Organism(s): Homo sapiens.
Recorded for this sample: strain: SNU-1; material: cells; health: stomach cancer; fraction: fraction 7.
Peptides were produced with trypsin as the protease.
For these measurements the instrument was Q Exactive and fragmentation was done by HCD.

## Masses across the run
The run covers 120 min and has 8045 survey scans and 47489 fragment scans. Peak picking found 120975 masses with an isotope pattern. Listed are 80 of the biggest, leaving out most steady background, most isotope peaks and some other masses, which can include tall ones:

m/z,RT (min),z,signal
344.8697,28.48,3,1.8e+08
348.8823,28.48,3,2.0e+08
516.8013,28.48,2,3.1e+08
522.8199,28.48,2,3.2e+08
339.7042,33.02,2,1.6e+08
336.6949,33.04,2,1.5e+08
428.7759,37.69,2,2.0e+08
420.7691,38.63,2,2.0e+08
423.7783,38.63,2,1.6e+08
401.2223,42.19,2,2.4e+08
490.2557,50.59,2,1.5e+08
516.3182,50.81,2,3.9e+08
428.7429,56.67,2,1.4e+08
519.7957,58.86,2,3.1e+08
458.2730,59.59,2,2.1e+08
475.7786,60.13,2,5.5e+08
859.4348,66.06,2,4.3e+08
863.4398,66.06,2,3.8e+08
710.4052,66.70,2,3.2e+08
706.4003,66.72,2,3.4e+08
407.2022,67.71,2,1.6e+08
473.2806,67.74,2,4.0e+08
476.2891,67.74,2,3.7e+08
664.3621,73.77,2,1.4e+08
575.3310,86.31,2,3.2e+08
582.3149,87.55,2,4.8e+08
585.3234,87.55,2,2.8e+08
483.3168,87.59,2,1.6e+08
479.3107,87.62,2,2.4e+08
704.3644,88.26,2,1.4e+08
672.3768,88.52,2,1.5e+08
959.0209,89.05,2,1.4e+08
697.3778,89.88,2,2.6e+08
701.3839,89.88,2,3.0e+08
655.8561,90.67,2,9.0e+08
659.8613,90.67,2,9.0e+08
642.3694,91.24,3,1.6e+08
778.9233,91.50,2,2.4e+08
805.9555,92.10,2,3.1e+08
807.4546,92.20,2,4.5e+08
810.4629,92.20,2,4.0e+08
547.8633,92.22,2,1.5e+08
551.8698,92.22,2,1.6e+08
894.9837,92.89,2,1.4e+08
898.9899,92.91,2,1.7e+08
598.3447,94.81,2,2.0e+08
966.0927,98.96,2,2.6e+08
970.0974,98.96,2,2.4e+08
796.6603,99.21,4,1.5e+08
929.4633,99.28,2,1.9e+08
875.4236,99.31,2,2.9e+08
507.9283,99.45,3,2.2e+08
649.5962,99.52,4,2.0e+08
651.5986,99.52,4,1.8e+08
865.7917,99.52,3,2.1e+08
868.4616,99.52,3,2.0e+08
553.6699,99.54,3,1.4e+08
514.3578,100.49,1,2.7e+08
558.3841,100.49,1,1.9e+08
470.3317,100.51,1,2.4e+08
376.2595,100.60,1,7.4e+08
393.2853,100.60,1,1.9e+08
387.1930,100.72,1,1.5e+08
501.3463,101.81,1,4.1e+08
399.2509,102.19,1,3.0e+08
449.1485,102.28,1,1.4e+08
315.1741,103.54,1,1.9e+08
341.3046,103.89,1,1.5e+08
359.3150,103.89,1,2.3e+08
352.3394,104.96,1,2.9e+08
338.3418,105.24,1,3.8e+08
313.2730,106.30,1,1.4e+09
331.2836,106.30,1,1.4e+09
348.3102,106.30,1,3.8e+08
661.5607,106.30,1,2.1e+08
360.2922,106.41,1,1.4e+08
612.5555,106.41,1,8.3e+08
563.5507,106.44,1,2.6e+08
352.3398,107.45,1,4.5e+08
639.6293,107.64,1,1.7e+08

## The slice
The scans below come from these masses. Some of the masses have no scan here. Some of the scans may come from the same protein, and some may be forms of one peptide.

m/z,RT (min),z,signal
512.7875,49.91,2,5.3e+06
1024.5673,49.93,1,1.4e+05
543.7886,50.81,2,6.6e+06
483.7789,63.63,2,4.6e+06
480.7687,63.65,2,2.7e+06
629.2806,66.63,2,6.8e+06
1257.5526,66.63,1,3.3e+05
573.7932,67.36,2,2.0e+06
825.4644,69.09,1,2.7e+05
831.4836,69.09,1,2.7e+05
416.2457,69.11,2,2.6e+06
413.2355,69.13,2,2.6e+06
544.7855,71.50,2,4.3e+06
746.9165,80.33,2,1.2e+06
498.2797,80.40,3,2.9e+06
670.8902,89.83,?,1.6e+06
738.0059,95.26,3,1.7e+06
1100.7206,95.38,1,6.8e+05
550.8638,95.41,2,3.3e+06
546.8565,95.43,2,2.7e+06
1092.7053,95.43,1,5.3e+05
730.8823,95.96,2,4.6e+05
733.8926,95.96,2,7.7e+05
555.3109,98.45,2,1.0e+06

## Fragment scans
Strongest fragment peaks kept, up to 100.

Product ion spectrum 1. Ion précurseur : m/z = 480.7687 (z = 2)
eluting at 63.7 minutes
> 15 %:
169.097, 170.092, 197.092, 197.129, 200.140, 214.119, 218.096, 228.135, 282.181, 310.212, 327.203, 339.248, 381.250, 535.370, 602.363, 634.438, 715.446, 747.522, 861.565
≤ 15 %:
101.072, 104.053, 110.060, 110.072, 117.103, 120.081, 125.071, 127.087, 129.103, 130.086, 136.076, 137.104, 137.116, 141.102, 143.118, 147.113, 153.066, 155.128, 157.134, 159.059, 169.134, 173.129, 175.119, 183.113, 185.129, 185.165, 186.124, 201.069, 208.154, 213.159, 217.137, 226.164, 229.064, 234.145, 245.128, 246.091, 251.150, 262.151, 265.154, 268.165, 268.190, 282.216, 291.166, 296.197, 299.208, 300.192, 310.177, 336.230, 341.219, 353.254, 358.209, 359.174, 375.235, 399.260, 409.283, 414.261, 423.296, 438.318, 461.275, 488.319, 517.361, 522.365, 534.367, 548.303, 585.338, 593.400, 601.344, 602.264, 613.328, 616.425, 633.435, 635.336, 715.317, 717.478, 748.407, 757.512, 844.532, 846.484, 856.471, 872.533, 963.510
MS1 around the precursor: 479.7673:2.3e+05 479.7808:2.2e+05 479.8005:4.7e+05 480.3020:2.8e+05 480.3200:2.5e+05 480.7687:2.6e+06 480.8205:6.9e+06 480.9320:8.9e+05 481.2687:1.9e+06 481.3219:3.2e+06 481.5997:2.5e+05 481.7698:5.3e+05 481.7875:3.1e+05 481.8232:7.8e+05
First choice: NMINIISR
How sure: 99%
Source protein: Arginine--tRNA ligase, cytoplasmic (RARS1, P54136)
Explained peaks: 104.053 = immonium M, 175.119 = y1, 218.096 = a2, 229.064 = b2-NH3, 245.128 = y2-NH3, 246.091 = b2, 262.151 = y2, 358.209 = y3-NH3, 359.174 = b3, 375.235 = y3, 488.319 = y4, 585.338 = y5-NH3, 602.363 = y5, 715.446 = y6, 846.484 = y7

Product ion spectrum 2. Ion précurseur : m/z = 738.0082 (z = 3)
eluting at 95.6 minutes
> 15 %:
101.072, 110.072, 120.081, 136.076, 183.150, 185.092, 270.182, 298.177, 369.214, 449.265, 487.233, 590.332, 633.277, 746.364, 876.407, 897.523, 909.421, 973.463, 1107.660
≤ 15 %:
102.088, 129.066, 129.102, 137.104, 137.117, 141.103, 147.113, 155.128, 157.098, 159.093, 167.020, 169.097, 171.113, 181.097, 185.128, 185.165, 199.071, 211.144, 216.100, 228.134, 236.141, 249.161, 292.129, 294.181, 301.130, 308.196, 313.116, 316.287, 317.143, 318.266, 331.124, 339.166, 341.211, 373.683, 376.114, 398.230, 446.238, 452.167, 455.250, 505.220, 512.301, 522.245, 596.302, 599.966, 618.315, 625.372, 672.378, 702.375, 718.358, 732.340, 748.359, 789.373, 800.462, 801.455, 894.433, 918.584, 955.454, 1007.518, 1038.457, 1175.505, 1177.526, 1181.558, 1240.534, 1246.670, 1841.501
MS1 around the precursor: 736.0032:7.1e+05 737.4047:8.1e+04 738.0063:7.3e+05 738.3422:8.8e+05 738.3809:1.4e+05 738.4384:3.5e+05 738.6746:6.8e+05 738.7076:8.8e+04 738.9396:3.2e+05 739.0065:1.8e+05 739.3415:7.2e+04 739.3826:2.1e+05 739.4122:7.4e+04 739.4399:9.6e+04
First choice: HYGFQLYQSDPSGNYGGWK[+8.0142]
How sure: 99%
Source protein: Proteasome subunit alpha type-4 (PSMA4, P25789)
Explained peaks: 101.072 = immonium Q, 110.072 = immonium H, 120.081 = immonium F, 136.076 = immonium Y, 137.117 = y1-H2O, 155.128 = y1, 159.093 = immonium W, 301.130 = b2, 313.116 = QSD-H2O internal, 317.143 = b5(2+), 331.124 = QSD internal, 341.211 = y2, 373.683 = b6(2+), 398.230 = y3, 446.238 = GFQL internal, 455.250 = y4, 487.233 = y9(2+), 505.220 = b4, 618.315 = y5, 633.277 = b5, 732.340 = parent-NH3(3+), 746.364 = b6, 789.373 = y7, 876.407 = y8, 909.421 = b7, 955.454 = y9-H2O, 973.463 = y9, 1175.505 = y11

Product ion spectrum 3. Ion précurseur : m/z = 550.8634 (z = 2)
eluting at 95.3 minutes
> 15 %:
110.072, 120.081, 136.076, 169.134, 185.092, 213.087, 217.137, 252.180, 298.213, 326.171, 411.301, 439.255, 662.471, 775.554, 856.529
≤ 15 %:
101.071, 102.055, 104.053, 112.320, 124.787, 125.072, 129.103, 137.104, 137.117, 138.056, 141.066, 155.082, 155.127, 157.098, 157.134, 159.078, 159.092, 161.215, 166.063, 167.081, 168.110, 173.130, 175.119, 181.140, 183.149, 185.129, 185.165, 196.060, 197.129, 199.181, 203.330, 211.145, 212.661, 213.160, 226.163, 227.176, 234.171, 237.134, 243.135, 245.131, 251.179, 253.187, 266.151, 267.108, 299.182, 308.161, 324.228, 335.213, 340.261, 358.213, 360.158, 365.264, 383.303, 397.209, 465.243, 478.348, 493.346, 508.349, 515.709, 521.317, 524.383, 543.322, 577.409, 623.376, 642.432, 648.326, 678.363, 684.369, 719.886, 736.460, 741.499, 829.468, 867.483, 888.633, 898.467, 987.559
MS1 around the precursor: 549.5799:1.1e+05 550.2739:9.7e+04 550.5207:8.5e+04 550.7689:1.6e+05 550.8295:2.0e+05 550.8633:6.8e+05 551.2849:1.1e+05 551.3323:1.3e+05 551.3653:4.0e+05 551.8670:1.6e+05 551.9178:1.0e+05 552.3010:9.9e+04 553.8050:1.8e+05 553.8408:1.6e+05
First choice: DPLLLAIIPK[+8.0142]
How sure: 99%
Source protein: Exportin-5 (XPO5, Q9HAV4)
Explained peaks: 137.117 = y1-H2O, 155.127 = y1, 157.134 = LA-CO internal, 183.149 = PL-CO internal, 185.092 = a2, 185.129 = LA internal, 199.181 = LL-CO internal, 211.145 = PL internal, 213.087 = b2, 227.176 = LL internal, 234.171 = y2-H2O, 252.180 = y2, 298.213 = LLA internal, 308.161 = b3-H2O, 324.228 = PLL internal, 326.171 = b3, 340.261 = LLL internal, 365.264 = y3, 439.255 = b4, 478.348 = y4, 493.346 = y9(2+), 508.349 = PLLLA internal, 623.376 = b6, 662.471 = y6, 736.460 = b7, 775.554 = y7, 888.633 = y8

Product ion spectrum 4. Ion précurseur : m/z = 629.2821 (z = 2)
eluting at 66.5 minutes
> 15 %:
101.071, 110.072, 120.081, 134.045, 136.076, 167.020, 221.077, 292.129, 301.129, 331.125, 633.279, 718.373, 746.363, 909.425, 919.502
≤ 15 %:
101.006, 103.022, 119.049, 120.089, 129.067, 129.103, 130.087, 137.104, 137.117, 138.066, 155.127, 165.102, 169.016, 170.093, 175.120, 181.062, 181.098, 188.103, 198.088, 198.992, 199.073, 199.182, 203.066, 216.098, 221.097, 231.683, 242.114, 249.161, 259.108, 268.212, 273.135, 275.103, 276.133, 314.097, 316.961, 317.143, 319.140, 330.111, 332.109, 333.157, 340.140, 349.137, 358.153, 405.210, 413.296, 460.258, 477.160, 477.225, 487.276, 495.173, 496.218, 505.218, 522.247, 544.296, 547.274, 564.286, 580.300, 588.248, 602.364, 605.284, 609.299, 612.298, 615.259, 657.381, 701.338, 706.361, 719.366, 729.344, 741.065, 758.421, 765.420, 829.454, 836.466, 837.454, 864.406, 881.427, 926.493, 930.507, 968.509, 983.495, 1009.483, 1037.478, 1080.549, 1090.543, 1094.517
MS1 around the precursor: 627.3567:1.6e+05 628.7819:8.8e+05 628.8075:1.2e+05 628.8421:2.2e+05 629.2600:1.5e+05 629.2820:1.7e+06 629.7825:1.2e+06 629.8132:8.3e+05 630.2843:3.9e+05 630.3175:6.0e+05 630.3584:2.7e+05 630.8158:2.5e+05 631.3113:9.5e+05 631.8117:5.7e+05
Against scan 2, this peptide measures about 954.45 Da lighter. Recurring here: that scan's b2, b4, b5, b5(2+), b6 and b7.
First choice: HYGFQLYQSD
How sure: 99%
Source protein: Proteasome subunit alpha type-4 (PSMA4, P25789)
Explained peaks: 101.071 = immonium Q, 110.072 = immonium H, 120.081 = immonium F, 134.045 = y1, 136.076 = immonium Y, 188.103 = QS-CO internal, 198.088 = QS-H2O internal, 203.066 = y2-H2O, 216.098 = QS internal, 221.077 = y2, 273.135 = a2, 276.133 = FQ internal, 292.129 = YQ internal, 301.129 = b2, 317.143 = b5(2+), 331.125 = y3-H2O, 332.109 = y3-NH3, 333.157 = GFQ internal, 340.140 = b3-H2O, 349.137 = y3, 358.153 = b3, 477.225 = a4, 495.173 = y4-NH3, 496.218 = YGFQ internal, 505.218 = b4, 605.284 = a5, 633.279 = b5, 718.373 = a6, 729.344 = b6-NH3, 746.363 = b6, 881.427 = a7, 909.425 = b7, 1009.483 = a8, 1037.478 = b8

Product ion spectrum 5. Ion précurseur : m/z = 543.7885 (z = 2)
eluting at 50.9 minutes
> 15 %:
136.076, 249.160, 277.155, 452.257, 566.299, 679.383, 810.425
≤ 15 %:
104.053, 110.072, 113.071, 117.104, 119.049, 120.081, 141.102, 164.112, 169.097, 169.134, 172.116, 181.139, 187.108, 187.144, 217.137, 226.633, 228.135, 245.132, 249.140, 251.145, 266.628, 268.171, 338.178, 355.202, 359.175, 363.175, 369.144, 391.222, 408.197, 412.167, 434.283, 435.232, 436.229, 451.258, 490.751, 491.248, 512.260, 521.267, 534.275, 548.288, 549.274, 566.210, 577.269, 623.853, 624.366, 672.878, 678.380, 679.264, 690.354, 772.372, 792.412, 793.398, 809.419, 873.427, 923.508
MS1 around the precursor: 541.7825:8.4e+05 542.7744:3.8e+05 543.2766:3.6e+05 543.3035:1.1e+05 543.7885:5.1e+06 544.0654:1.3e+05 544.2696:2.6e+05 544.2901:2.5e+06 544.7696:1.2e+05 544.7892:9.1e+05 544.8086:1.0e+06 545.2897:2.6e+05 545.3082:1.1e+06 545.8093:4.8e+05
First choice: YIMLNPSSR[+6.0201]
How sure: 99%
Source protein: DNA topoisomerase 1 (TOP1, P11387)
Explained peaks: 104.053 = immonium M, 136.076 = immonium Y, 164.112 = y1-NH3, 181.139 = y1, 217.137 = IM-CO internal, 226.633 = y4(2+), 228.135 = LN internal, 245.132 = IM internal, 249.160 = a2, 251.145 = y2-NH3, 268.171 = y2, 277.155 = b2, 338.178 = y3-NH3, 355.202 = y3, 359.175 = MLN internal, 408.197 = b3, 435.232 = y4-NH3, 452.257 = y4, 548.288 = y5-H2O, 549.274 = y5-NH3, 566.299 = y5, 679.383 = y6, 792.412 = y7-H2O, 793.398 = y7-NH3, 810.425 = y7, 923.508 = y8

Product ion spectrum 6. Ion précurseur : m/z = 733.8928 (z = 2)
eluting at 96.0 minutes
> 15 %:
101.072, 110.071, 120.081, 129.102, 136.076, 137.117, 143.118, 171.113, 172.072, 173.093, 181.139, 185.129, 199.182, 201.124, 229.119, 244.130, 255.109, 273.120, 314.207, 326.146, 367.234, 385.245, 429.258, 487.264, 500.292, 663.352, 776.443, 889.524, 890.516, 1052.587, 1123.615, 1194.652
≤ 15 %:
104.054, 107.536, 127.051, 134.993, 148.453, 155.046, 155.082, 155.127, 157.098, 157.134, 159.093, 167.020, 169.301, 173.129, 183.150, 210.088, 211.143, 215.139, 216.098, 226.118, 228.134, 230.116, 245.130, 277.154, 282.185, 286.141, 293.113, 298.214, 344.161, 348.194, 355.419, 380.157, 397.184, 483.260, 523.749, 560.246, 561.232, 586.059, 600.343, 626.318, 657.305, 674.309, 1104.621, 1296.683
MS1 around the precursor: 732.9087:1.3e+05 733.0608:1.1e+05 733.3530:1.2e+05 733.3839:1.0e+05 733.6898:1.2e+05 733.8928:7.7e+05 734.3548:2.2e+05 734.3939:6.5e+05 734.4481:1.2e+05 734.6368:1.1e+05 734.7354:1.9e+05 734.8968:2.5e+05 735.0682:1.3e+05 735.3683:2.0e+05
First choice: GNTAAYLLYAFTR[+6.0201]
How sure: 99%
Source protein: Arginine--tRNA ligase, cytoplasmic (RARS1, P54136)
Explained peaks: 120.081 = immonium F, 136.076 = immonium Y, 155.046 = b2-NH3, 155.082 = TA-H2O internal, 172.072 = b2, 173.093 = TA internal, 181.139 = y1, 216.098 = NT internal, 226.118 = TAA-H2O internal, 244.130 = TAA internal, 255.109 = b3-H2O, 273.120 = b3, 277.154 = YL internal, 282.185 = y2, 326.146 = b4-H2O, 344.161 = b4, 348.194 = AYL internal, 397.184 = b5-H2O, 429.258 = y3, 483.260 = y4-NH3, 500.292 = y4, 560.246 = b6-H2O, 561.232 = b6-NH3, 663.352 = y5, 674.309 = b7-NH3, 776.443 = y6, 889.524 = y7, 1052.587 = y8, 1123.615 = y9, 1194.652 = y10

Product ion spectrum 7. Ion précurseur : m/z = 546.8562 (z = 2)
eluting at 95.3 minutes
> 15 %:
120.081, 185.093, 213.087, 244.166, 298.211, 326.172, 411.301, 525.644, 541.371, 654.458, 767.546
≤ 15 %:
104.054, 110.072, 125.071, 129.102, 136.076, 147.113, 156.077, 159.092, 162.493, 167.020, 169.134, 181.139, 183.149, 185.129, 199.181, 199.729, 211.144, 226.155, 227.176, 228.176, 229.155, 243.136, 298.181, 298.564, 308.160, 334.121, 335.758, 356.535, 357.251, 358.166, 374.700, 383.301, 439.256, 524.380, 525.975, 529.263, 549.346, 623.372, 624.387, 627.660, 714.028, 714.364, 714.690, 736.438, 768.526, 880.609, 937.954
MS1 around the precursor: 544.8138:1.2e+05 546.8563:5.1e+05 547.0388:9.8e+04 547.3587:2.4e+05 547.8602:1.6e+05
Compared with scan 3, this peptide measures about 8.01 Da lighter. Recurring here: that scan's b2, b3, b4 and b6. Moved by the same mass: that scan's y1 to 147.113, y2 to 244.166, y3 to 357.251, y6 to 654.458, y7 to 767.546.
First choice: DPLLLAIIPK
How sure: 99%
Source protein: Exportin-5 (XPO5, Q9HAV4)
Explained peaks: 129.102 = y1-H2O, 147.113 = y1, 183.149 = PL-CO internal, 185.093 = a2, 185.129 = LA internal, 199.181 = LL-CO internal, 211.144 = PL internal, 213.087 = b2, 226.155 = y2-H2O, 227.176 = LL internal, 244.166 = y2, 298.181 = a3, 298.211 = LLA internal, 308.160 = b3-H2O, 326.172 = b3, 357.251 = y3, 411.301 = LLLA internal, 439.256 = b4, 541.371 = y5, 623.372 = b6, 654.458 = y6, 767.546 = y7

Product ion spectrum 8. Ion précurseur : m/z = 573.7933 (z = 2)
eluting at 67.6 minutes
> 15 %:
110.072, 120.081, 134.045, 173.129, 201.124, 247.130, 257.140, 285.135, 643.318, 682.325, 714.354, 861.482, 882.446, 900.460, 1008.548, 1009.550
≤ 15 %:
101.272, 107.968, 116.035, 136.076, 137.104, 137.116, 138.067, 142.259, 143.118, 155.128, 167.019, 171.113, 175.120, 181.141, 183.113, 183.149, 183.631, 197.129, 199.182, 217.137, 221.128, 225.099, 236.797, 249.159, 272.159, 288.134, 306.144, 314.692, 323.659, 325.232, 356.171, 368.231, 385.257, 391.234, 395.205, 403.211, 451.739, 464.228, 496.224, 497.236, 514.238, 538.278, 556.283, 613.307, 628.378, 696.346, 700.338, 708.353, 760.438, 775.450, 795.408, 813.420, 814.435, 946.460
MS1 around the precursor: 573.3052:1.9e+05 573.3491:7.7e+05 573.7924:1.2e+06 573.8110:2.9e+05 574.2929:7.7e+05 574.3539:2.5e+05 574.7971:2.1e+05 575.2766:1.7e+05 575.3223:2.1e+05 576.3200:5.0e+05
First choice: SIAFHSAVSLD
How sure: 99%
Source protein: Serine-threonine kinase receptor-associated protein (STRAP, Q9Y3F4)
Explained peaks: 110.072 = immonium H, 116.035 = y1-H2O, 120.081 = immonium F, 134.045 = y1, 143.118 = AV-CO internal, 171.113 = AV internal, 173.129 = a2, 183.113 = b2-H2O, 201.124 = b2, 225.099 = HS internal, 247.130 = y2, 257.140 = FH-CO internal, 272.159 = b3, 285.135 = FH internal, 356.171 = AFH internal, 395.205 = HSAV internal, 538.278 = b5-H2O, 556.283 = b5, 643.318 = b6, 696.346 = b7-H2O, 714.354 = b7, 795.408 = b8-H2O, 813.420 = b8, 882.446 = b9-H2O, 900.460 = b9, 946.460 = y9

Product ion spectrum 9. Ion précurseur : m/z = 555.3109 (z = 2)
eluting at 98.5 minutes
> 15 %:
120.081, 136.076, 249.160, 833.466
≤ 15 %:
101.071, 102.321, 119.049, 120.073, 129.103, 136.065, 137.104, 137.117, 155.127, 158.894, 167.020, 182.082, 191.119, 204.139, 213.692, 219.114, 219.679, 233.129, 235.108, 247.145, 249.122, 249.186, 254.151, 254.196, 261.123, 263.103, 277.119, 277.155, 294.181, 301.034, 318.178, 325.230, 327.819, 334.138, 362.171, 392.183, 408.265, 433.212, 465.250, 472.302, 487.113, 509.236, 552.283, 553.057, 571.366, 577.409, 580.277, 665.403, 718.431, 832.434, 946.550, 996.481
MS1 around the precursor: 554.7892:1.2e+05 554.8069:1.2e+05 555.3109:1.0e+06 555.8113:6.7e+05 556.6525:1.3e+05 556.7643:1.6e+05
First choice: YLDFVFAVK[+8.0142]
How sure: 99%
Source protein: Lysosome-associated membrane glycoprotein 2 (LAMP2, P13473)
Explained peaks: 120.081 = immonium F, 136.076 = immonium Y, 137.117 = y1-H2O, 155.127 = y1, 191.119 = FA-CO internal, 219.114 = FA internal, 235.108 = DF-CO internal, 247.145 = FV internal, 249.160 = a2, 254.196 = y2, 263.103 = DF internal, 277.155 = b2, 325.230 = y3, 362.171 = DFV internal, 392.183 = b3, 465.250 = FVFA internal, 472.302 = y4, 509.236 = DFVF internal, 571.366 = y5, 833.466 = y7, 946.550 = y8

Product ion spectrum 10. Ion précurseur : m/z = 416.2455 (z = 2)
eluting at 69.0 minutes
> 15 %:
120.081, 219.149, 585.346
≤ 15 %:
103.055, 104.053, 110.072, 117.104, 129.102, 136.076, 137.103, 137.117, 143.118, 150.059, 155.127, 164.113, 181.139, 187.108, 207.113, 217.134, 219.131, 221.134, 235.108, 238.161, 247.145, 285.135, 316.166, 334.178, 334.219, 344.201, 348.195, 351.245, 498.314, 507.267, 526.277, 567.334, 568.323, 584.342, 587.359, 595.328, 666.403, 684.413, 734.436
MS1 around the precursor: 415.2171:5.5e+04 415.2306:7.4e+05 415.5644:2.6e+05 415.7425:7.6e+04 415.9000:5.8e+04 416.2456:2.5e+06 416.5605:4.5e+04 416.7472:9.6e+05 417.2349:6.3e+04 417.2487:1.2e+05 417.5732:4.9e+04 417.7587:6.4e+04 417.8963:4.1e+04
First choice: FVSFLGR[+6.0201]
How sure: 99%
Source protein: Importin subunit alpha-1 (KPNA2, P52292)
Explained peaks: 120.081 = immonium F, 164.113 = y1-NH3, 181.139 = y1, 187.108 = VS internal, 207.113 = SF-CO internal, 219.149 = a2, 221.134 = y2-NH3, 235.108 = SF internal, 238.161 = y2, 247.145 = b2, 316.166 = b3-H2O, 334.178 = b3, 334.219 = y3-NH3, 348.195 = SFL internal, 351.245 = y3, 498.314 = y4, 567.334 = y5-H2O, 568.323 = y5-NH3, 585.346 = y5, 666.403 = y6-H2O, 684.413 = y6

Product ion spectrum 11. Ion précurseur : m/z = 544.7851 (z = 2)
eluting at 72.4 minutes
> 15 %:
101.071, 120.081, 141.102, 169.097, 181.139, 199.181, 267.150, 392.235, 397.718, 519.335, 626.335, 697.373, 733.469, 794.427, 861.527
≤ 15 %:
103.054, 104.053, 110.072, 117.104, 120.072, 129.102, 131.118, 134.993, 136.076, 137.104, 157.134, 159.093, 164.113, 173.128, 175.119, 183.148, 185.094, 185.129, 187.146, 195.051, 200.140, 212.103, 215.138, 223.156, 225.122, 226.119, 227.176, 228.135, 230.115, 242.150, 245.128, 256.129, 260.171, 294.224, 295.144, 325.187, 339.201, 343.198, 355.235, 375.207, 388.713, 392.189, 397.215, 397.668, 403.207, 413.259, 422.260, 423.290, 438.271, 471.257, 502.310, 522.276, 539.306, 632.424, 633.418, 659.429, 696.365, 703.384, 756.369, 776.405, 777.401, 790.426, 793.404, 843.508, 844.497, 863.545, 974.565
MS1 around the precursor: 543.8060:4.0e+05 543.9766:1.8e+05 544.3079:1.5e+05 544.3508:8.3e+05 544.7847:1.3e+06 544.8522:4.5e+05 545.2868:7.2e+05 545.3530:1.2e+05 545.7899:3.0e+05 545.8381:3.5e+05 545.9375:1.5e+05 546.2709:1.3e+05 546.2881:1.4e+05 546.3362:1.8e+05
First choice: FFPASFPNR[+6.0201]
How sure: 99%
Source protein: Signal peptide peptidase (HM13, Q8TCT9)
Explained peaks: 120.081 = immonium F, 141.102 = PA-CO internal, 164.113 = y1-NH3, 169.097 = PA internal, 181.139 = y1, 212.103 = PN internal, 245.128 = FP internal, 256.129 = PAS internal, 267.150 = a2, 295.144 = b2, 375.207 = y3-NH3, 388.713 = y7-H2O(2+), 392.235 = y3, 397.718 = y7(2+), 522.276 = y4-NH3, 539.306 = y4, 626.335 = y5, 697.373 = y6, 777.401 = y7-NH3, 794.427 = y7

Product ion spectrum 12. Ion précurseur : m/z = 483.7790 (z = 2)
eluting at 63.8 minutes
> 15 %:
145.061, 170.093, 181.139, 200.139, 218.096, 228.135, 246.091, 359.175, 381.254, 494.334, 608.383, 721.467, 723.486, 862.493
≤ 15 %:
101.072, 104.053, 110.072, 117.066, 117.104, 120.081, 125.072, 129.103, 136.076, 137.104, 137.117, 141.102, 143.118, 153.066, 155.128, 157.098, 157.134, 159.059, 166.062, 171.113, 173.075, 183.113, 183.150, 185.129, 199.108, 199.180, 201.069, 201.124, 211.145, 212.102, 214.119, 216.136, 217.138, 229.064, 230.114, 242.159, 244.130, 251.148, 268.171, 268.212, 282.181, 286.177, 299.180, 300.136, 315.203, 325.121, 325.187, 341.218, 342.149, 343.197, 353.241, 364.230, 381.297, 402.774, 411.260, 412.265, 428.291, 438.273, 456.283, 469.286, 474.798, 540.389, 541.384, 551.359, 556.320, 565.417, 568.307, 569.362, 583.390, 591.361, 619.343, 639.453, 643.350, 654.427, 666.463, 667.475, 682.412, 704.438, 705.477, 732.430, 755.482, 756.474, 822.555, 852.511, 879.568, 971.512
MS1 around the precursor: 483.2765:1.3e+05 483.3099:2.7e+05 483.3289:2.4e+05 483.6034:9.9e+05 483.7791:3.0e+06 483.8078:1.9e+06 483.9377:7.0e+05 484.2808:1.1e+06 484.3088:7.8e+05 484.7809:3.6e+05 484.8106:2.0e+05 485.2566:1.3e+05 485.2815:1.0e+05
Relative to scan 1, this peptide measures about 6.02 Da heavier. Recurring here: scan 1's b2 and b3. Shifted by that mass: scan 1's y1 to 181.139, y2 to 268.171, y3 to 381.254, y5 to 608.383, y6 to 721.467.
First choice: NMINIISR[+6.0201]
How sure: 99%
Source protein: Arginine--tRNA ligase, cytoplasmic (RARS1, P54136)
Explained peaks: 104.053 = immonium M, 181.139 = y1, 218.096 = a2, 229.064 = b2-NH3, 246.091 = b2, 251.148 = y2-NH3, 268.171 = y2, 341.218 = INI internal, 342.149 = b3-NH3, 359.175 = b3, 364.230 = y3-NH3, 381.254 = y3, 591.361 = y5-NH3, 608.383 = y5, 704.438 = y6-NH3, 721.467 = y6, 852.511 = y7

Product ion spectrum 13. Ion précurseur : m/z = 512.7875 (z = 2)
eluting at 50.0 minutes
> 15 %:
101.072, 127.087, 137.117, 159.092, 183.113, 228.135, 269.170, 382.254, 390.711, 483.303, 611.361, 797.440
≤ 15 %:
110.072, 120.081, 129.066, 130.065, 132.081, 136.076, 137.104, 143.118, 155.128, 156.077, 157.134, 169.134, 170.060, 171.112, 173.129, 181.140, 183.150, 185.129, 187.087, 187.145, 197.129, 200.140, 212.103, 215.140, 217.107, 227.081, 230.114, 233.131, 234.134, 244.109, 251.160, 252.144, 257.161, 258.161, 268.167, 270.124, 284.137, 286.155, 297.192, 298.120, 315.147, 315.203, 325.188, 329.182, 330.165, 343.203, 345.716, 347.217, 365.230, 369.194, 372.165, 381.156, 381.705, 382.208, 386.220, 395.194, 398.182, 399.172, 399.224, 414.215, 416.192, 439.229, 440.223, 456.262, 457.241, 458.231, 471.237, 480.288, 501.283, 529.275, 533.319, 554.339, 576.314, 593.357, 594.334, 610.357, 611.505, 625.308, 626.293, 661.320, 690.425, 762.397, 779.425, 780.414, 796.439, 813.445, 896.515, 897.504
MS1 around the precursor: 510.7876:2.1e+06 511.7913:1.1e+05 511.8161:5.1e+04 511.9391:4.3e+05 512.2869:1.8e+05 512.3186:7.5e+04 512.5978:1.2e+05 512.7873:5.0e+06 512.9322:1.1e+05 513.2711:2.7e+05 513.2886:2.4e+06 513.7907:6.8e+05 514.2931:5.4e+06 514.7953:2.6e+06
First choice: GAVWGATLNK[+8.0142]
How sure: 99%
Source protein: Serine-threonine kinase receptor-associated protein (STRAP, Q9Y3F4)
Explained peaks: 101.072 = a2, 129.066 = b2, 137.117 = y1-H2O, 143.118 = AV-CO internal, 155.128 = y1, 159.092 = immonium W, 171.112 = AV internal, 187.145 = TL-CO internal, 197.129 = TL-H2O internal, 200.140 = a3, 212.103 = GAT-H2O internal, 215.140 = TL internal, 228.135 = b3, 230.114 = GAT internal, 244.109 = WG internal, 251.160 = y2-H2O, 252.144 = y2-NH3, 258.161 = VW-CO internal, 269.170 = y2, 286.155 = VW internal, 315.147 = WGA internal, 329.182 = TLN internal, 365.230 = y3-NH3, 382.254 = y3, 386.220 = a4, 390.711 = y7-NH3(2+), 399.224 = y7(2+), 414.215 = b4, 416.192 = WGAT internal, 471.237 = b5, 483.303 = y4, 554.339 = y5, 594.334 = y6-NH3, 611.361 = y6, 625.308 = b7-H2O, 779.425 = y7-H2O, 780.414 = y7-NH3, 797.440 = y7, 896.515 = y8

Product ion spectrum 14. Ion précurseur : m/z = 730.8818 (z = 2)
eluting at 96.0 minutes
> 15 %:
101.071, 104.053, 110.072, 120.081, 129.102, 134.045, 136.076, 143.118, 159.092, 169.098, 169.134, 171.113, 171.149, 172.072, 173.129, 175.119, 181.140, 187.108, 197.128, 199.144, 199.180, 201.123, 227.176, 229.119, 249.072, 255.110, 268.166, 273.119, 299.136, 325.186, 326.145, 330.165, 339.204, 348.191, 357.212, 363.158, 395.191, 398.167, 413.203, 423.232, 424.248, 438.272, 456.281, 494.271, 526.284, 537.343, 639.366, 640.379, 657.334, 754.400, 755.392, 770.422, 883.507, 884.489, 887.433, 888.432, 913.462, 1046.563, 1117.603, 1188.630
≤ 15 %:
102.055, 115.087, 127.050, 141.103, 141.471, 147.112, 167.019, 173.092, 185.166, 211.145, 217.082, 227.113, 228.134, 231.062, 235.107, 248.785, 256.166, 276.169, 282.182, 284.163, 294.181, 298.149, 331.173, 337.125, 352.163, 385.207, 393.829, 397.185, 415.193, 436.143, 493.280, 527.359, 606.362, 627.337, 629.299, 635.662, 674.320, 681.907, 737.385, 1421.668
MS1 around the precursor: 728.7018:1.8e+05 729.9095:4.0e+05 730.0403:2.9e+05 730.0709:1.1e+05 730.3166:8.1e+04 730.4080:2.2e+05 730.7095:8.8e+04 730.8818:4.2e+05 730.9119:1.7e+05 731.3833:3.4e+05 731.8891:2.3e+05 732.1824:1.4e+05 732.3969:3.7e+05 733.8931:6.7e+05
Relative to scan 6, this peptide measures about 6.02 Da lighter. Shared peaks include scan 6's b2 and b3. Shifted by that mass: scan 6's y1 to 175.119, y2 to 276.169, y3 to 423.232, y4 to 494.271, y5 to 657.334.
First choice: GNTAAYLLYAFTR
How sure: 99%
Source protein: Arginine--tRNA ligase, cytoplasmic (RARS1, P54136)
Explained peaks: 120.081 = immonium F, 136.076 = immonium Y, 172.072 = b2, 175.119 = y1, 255.110 = b3-H2O, 273.119 = b3, 276.169 = y2, 326.145 = b4-H2O, 348.191 = AYL internal, 397.185 = b5-H2O, 398.167 = b5-NH3, 415.193 = b5, 423.232 = y3, 494.271 = y4, 657.334 = y5, 674.320 = b7-NH3, 770.422 = y6, 883.507 = y7, 1046.563 = y8, 1117.603 = y9, 1188.630 = y10

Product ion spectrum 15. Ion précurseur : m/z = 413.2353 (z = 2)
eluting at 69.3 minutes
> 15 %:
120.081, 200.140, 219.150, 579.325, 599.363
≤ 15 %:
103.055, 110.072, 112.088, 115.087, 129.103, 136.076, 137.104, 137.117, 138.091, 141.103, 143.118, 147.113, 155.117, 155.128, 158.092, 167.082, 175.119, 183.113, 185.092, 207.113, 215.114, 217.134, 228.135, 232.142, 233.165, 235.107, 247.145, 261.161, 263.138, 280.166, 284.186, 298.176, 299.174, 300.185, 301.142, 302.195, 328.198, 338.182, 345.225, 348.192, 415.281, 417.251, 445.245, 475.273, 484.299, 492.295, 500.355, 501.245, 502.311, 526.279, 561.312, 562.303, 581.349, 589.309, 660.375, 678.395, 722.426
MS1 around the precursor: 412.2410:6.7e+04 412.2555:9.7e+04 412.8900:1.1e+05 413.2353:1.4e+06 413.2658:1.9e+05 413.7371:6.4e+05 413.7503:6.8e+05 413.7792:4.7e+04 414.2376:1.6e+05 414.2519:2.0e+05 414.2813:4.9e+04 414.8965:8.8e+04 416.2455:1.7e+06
Relative to scan 10, the neutral mass is about 6.02 Da lighter. The peaks in common include that scan's b2. Moved by the same mass: scan 10's y1 to 175.119, y2 to 232.142, y3 to 345.225, y4 to 492.295, y5 to 579.325.
First choice: FVSFLGR
How sure: 99%
Source protein: Importin subunit alpha-1 (KPNA2, P52292)
Explained peaks: 112.088 = immonium R-NH3, 120.081 = immonium F, 158.092 = y1-NH3, 175.119 = y1, 207.113 = SF-CO internal, 215.114 = y2-NH3, 219.150 = a2, 232.142 = y2, 233.165 = FL-CO internal, 235.107 = SF internal, 247.145 = b2, 261.161 = FL internal, 328.198 = y3-NH3, 345.225 = y3, 348.192 = SFL internal, 492.295 = y4, 561.312 = y5-H2O, 562.303 = y5-NH3, 579.325 = y5, 678.395 = y6

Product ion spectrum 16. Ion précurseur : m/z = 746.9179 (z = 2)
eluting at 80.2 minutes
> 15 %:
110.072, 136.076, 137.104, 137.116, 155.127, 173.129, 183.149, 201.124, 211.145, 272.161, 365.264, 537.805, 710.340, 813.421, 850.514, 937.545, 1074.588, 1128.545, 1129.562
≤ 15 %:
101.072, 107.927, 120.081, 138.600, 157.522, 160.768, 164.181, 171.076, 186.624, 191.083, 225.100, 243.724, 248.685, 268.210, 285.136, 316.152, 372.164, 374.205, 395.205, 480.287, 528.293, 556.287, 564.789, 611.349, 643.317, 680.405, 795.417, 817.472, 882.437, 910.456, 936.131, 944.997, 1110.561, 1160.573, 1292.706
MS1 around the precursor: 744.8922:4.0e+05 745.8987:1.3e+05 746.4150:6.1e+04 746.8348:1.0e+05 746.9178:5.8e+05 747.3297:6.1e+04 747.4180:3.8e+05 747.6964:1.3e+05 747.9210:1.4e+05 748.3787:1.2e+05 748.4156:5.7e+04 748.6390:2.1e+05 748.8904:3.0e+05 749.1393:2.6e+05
Compared with scan 8, this peptide measures about 346.25 Da heavier. Shared peaks include scan 8's b2, b3, b5, b6 and b8. Shifted by that mass: scan 8's y1 to 480.287 (y4 here), y9 to 1292.706 (y12 here).
First choice: SIAFHSAVSLDPIK[+8.0142]
How sure: 99%
Source protein: Serine-threonine kinase receptor-associated protein (STRAP, Q9Y3F4)
Explained peaks: 110.072 = immonium H, 120.081 = immonium F, 137.116 = y1-H2O, 155.127 = y1, 173.129 = a2, 183.149 = PI-CO internal, 201.124 = b2, 211.145 = PI internal, 225.100 = HS internal, 268.210 = y2, 272.161 = b3, 285.136 = FH internal, 316.152 = SLD internal, 365.264 = y3, 372.164 = FHS internal, 395.205 = HSAV internal, 480.287 = y4, 528.293 = a5, 537.805 = y10(2+), 556.287 = b5, 564.789 = b11(2+), 611.349 = y11(2+), 643.317 = b6, 680.405 = y6, 795.417 = b8-H2O, 813.421 = b8, 850.514 = y8, 882.437 = b9-H2O, 937.545 = y9, 1074.588 = y10, 1110.561 = b11-H2O, 1292.706 = y12

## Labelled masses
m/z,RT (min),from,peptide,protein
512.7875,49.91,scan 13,GAVWGATLNK[+8.0142],STRAP
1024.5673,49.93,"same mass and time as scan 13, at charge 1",GAVWGATLNK[+8.0142],STRAP
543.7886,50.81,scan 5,YIMLNPSSR[+6.0201],TOP1
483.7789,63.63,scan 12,NMINIISR[+6.0201],RARS1
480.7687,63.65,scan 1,NMINIISR,RARS1
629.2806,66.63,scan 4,HYGFQLYQSD,PSMA4
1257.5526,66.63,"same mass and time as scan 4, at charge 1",HYGFQLYQSD,PSMA4
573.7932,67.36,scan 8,SIAFHSAVSLD,STRAP
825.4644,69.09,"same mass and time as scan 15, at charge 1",FVSFLGR,KPNA2
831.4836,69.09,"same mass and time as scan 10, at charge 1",FVSFLGR[+6.0201],KPNA2
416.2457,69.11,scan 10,FVSFLGR[+6.0201],KPNA2
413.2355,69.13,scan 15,FVSFLGR,KPNA2
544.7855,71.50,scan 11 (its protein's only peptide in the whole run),FFPASFPNR[+6.0201],HM13 (rests on one peptide)
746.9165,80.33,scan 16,SIAFHSAVSLDPIK[+8.0142],STRAP
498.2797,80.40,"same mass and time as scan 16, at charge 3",SIAFHSAVSLDPIK[+8.0142],STRAP
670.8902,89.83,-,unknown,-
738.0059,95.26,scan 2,HYGFQLYQSDPSGNYGGWK[+8.0142],PSMA4
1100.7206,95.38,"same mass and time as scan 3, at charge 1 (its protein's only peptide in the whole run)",DPLLLAIIPK[+8.0142],XPO5 (rests on one peptide)
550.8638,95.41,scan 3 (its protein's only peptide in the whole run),DPLLLAIIPK[+8.0142],XPO5 (rests on one peptide)
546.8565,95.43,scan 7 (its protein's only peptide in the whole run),DPLLLAIIPK,XPO5 (rests on one peptide)
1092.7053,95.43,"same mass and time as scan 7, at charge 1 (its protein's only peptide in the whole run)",DPLLLAIIPK,XPO5 (rests on one peptide)
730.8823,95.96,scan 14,GNTAAYLLYAFTR,RARS1
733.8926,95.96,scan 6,GNTAAYLLYAFTR[+6.0201],RARS1
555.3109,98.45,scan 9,YLDFVFAVK[+8.0142],LAMP2

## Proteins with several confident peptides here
- Scans 1, 6, 12 and 14: 2 peptides of Arginine--tRNA ligase, cytoplasmic (RARS1, P54136). These scans cover residues 72-79 and 528-540 of its 660 residues.
- Scans 2 and 4: 2 peptides of Proteasome subunit alpha type-4 (PSMA4, P25789). These scans cover residues 142-160 of its 261 residues.
- Scans 8, 13 and 16: 3 peptides of Serine-threonine kinase receptor-associated protein (STRAP, Q9Y3F4). These scans cover residues 60-69 and 205-218 of its 350 residues.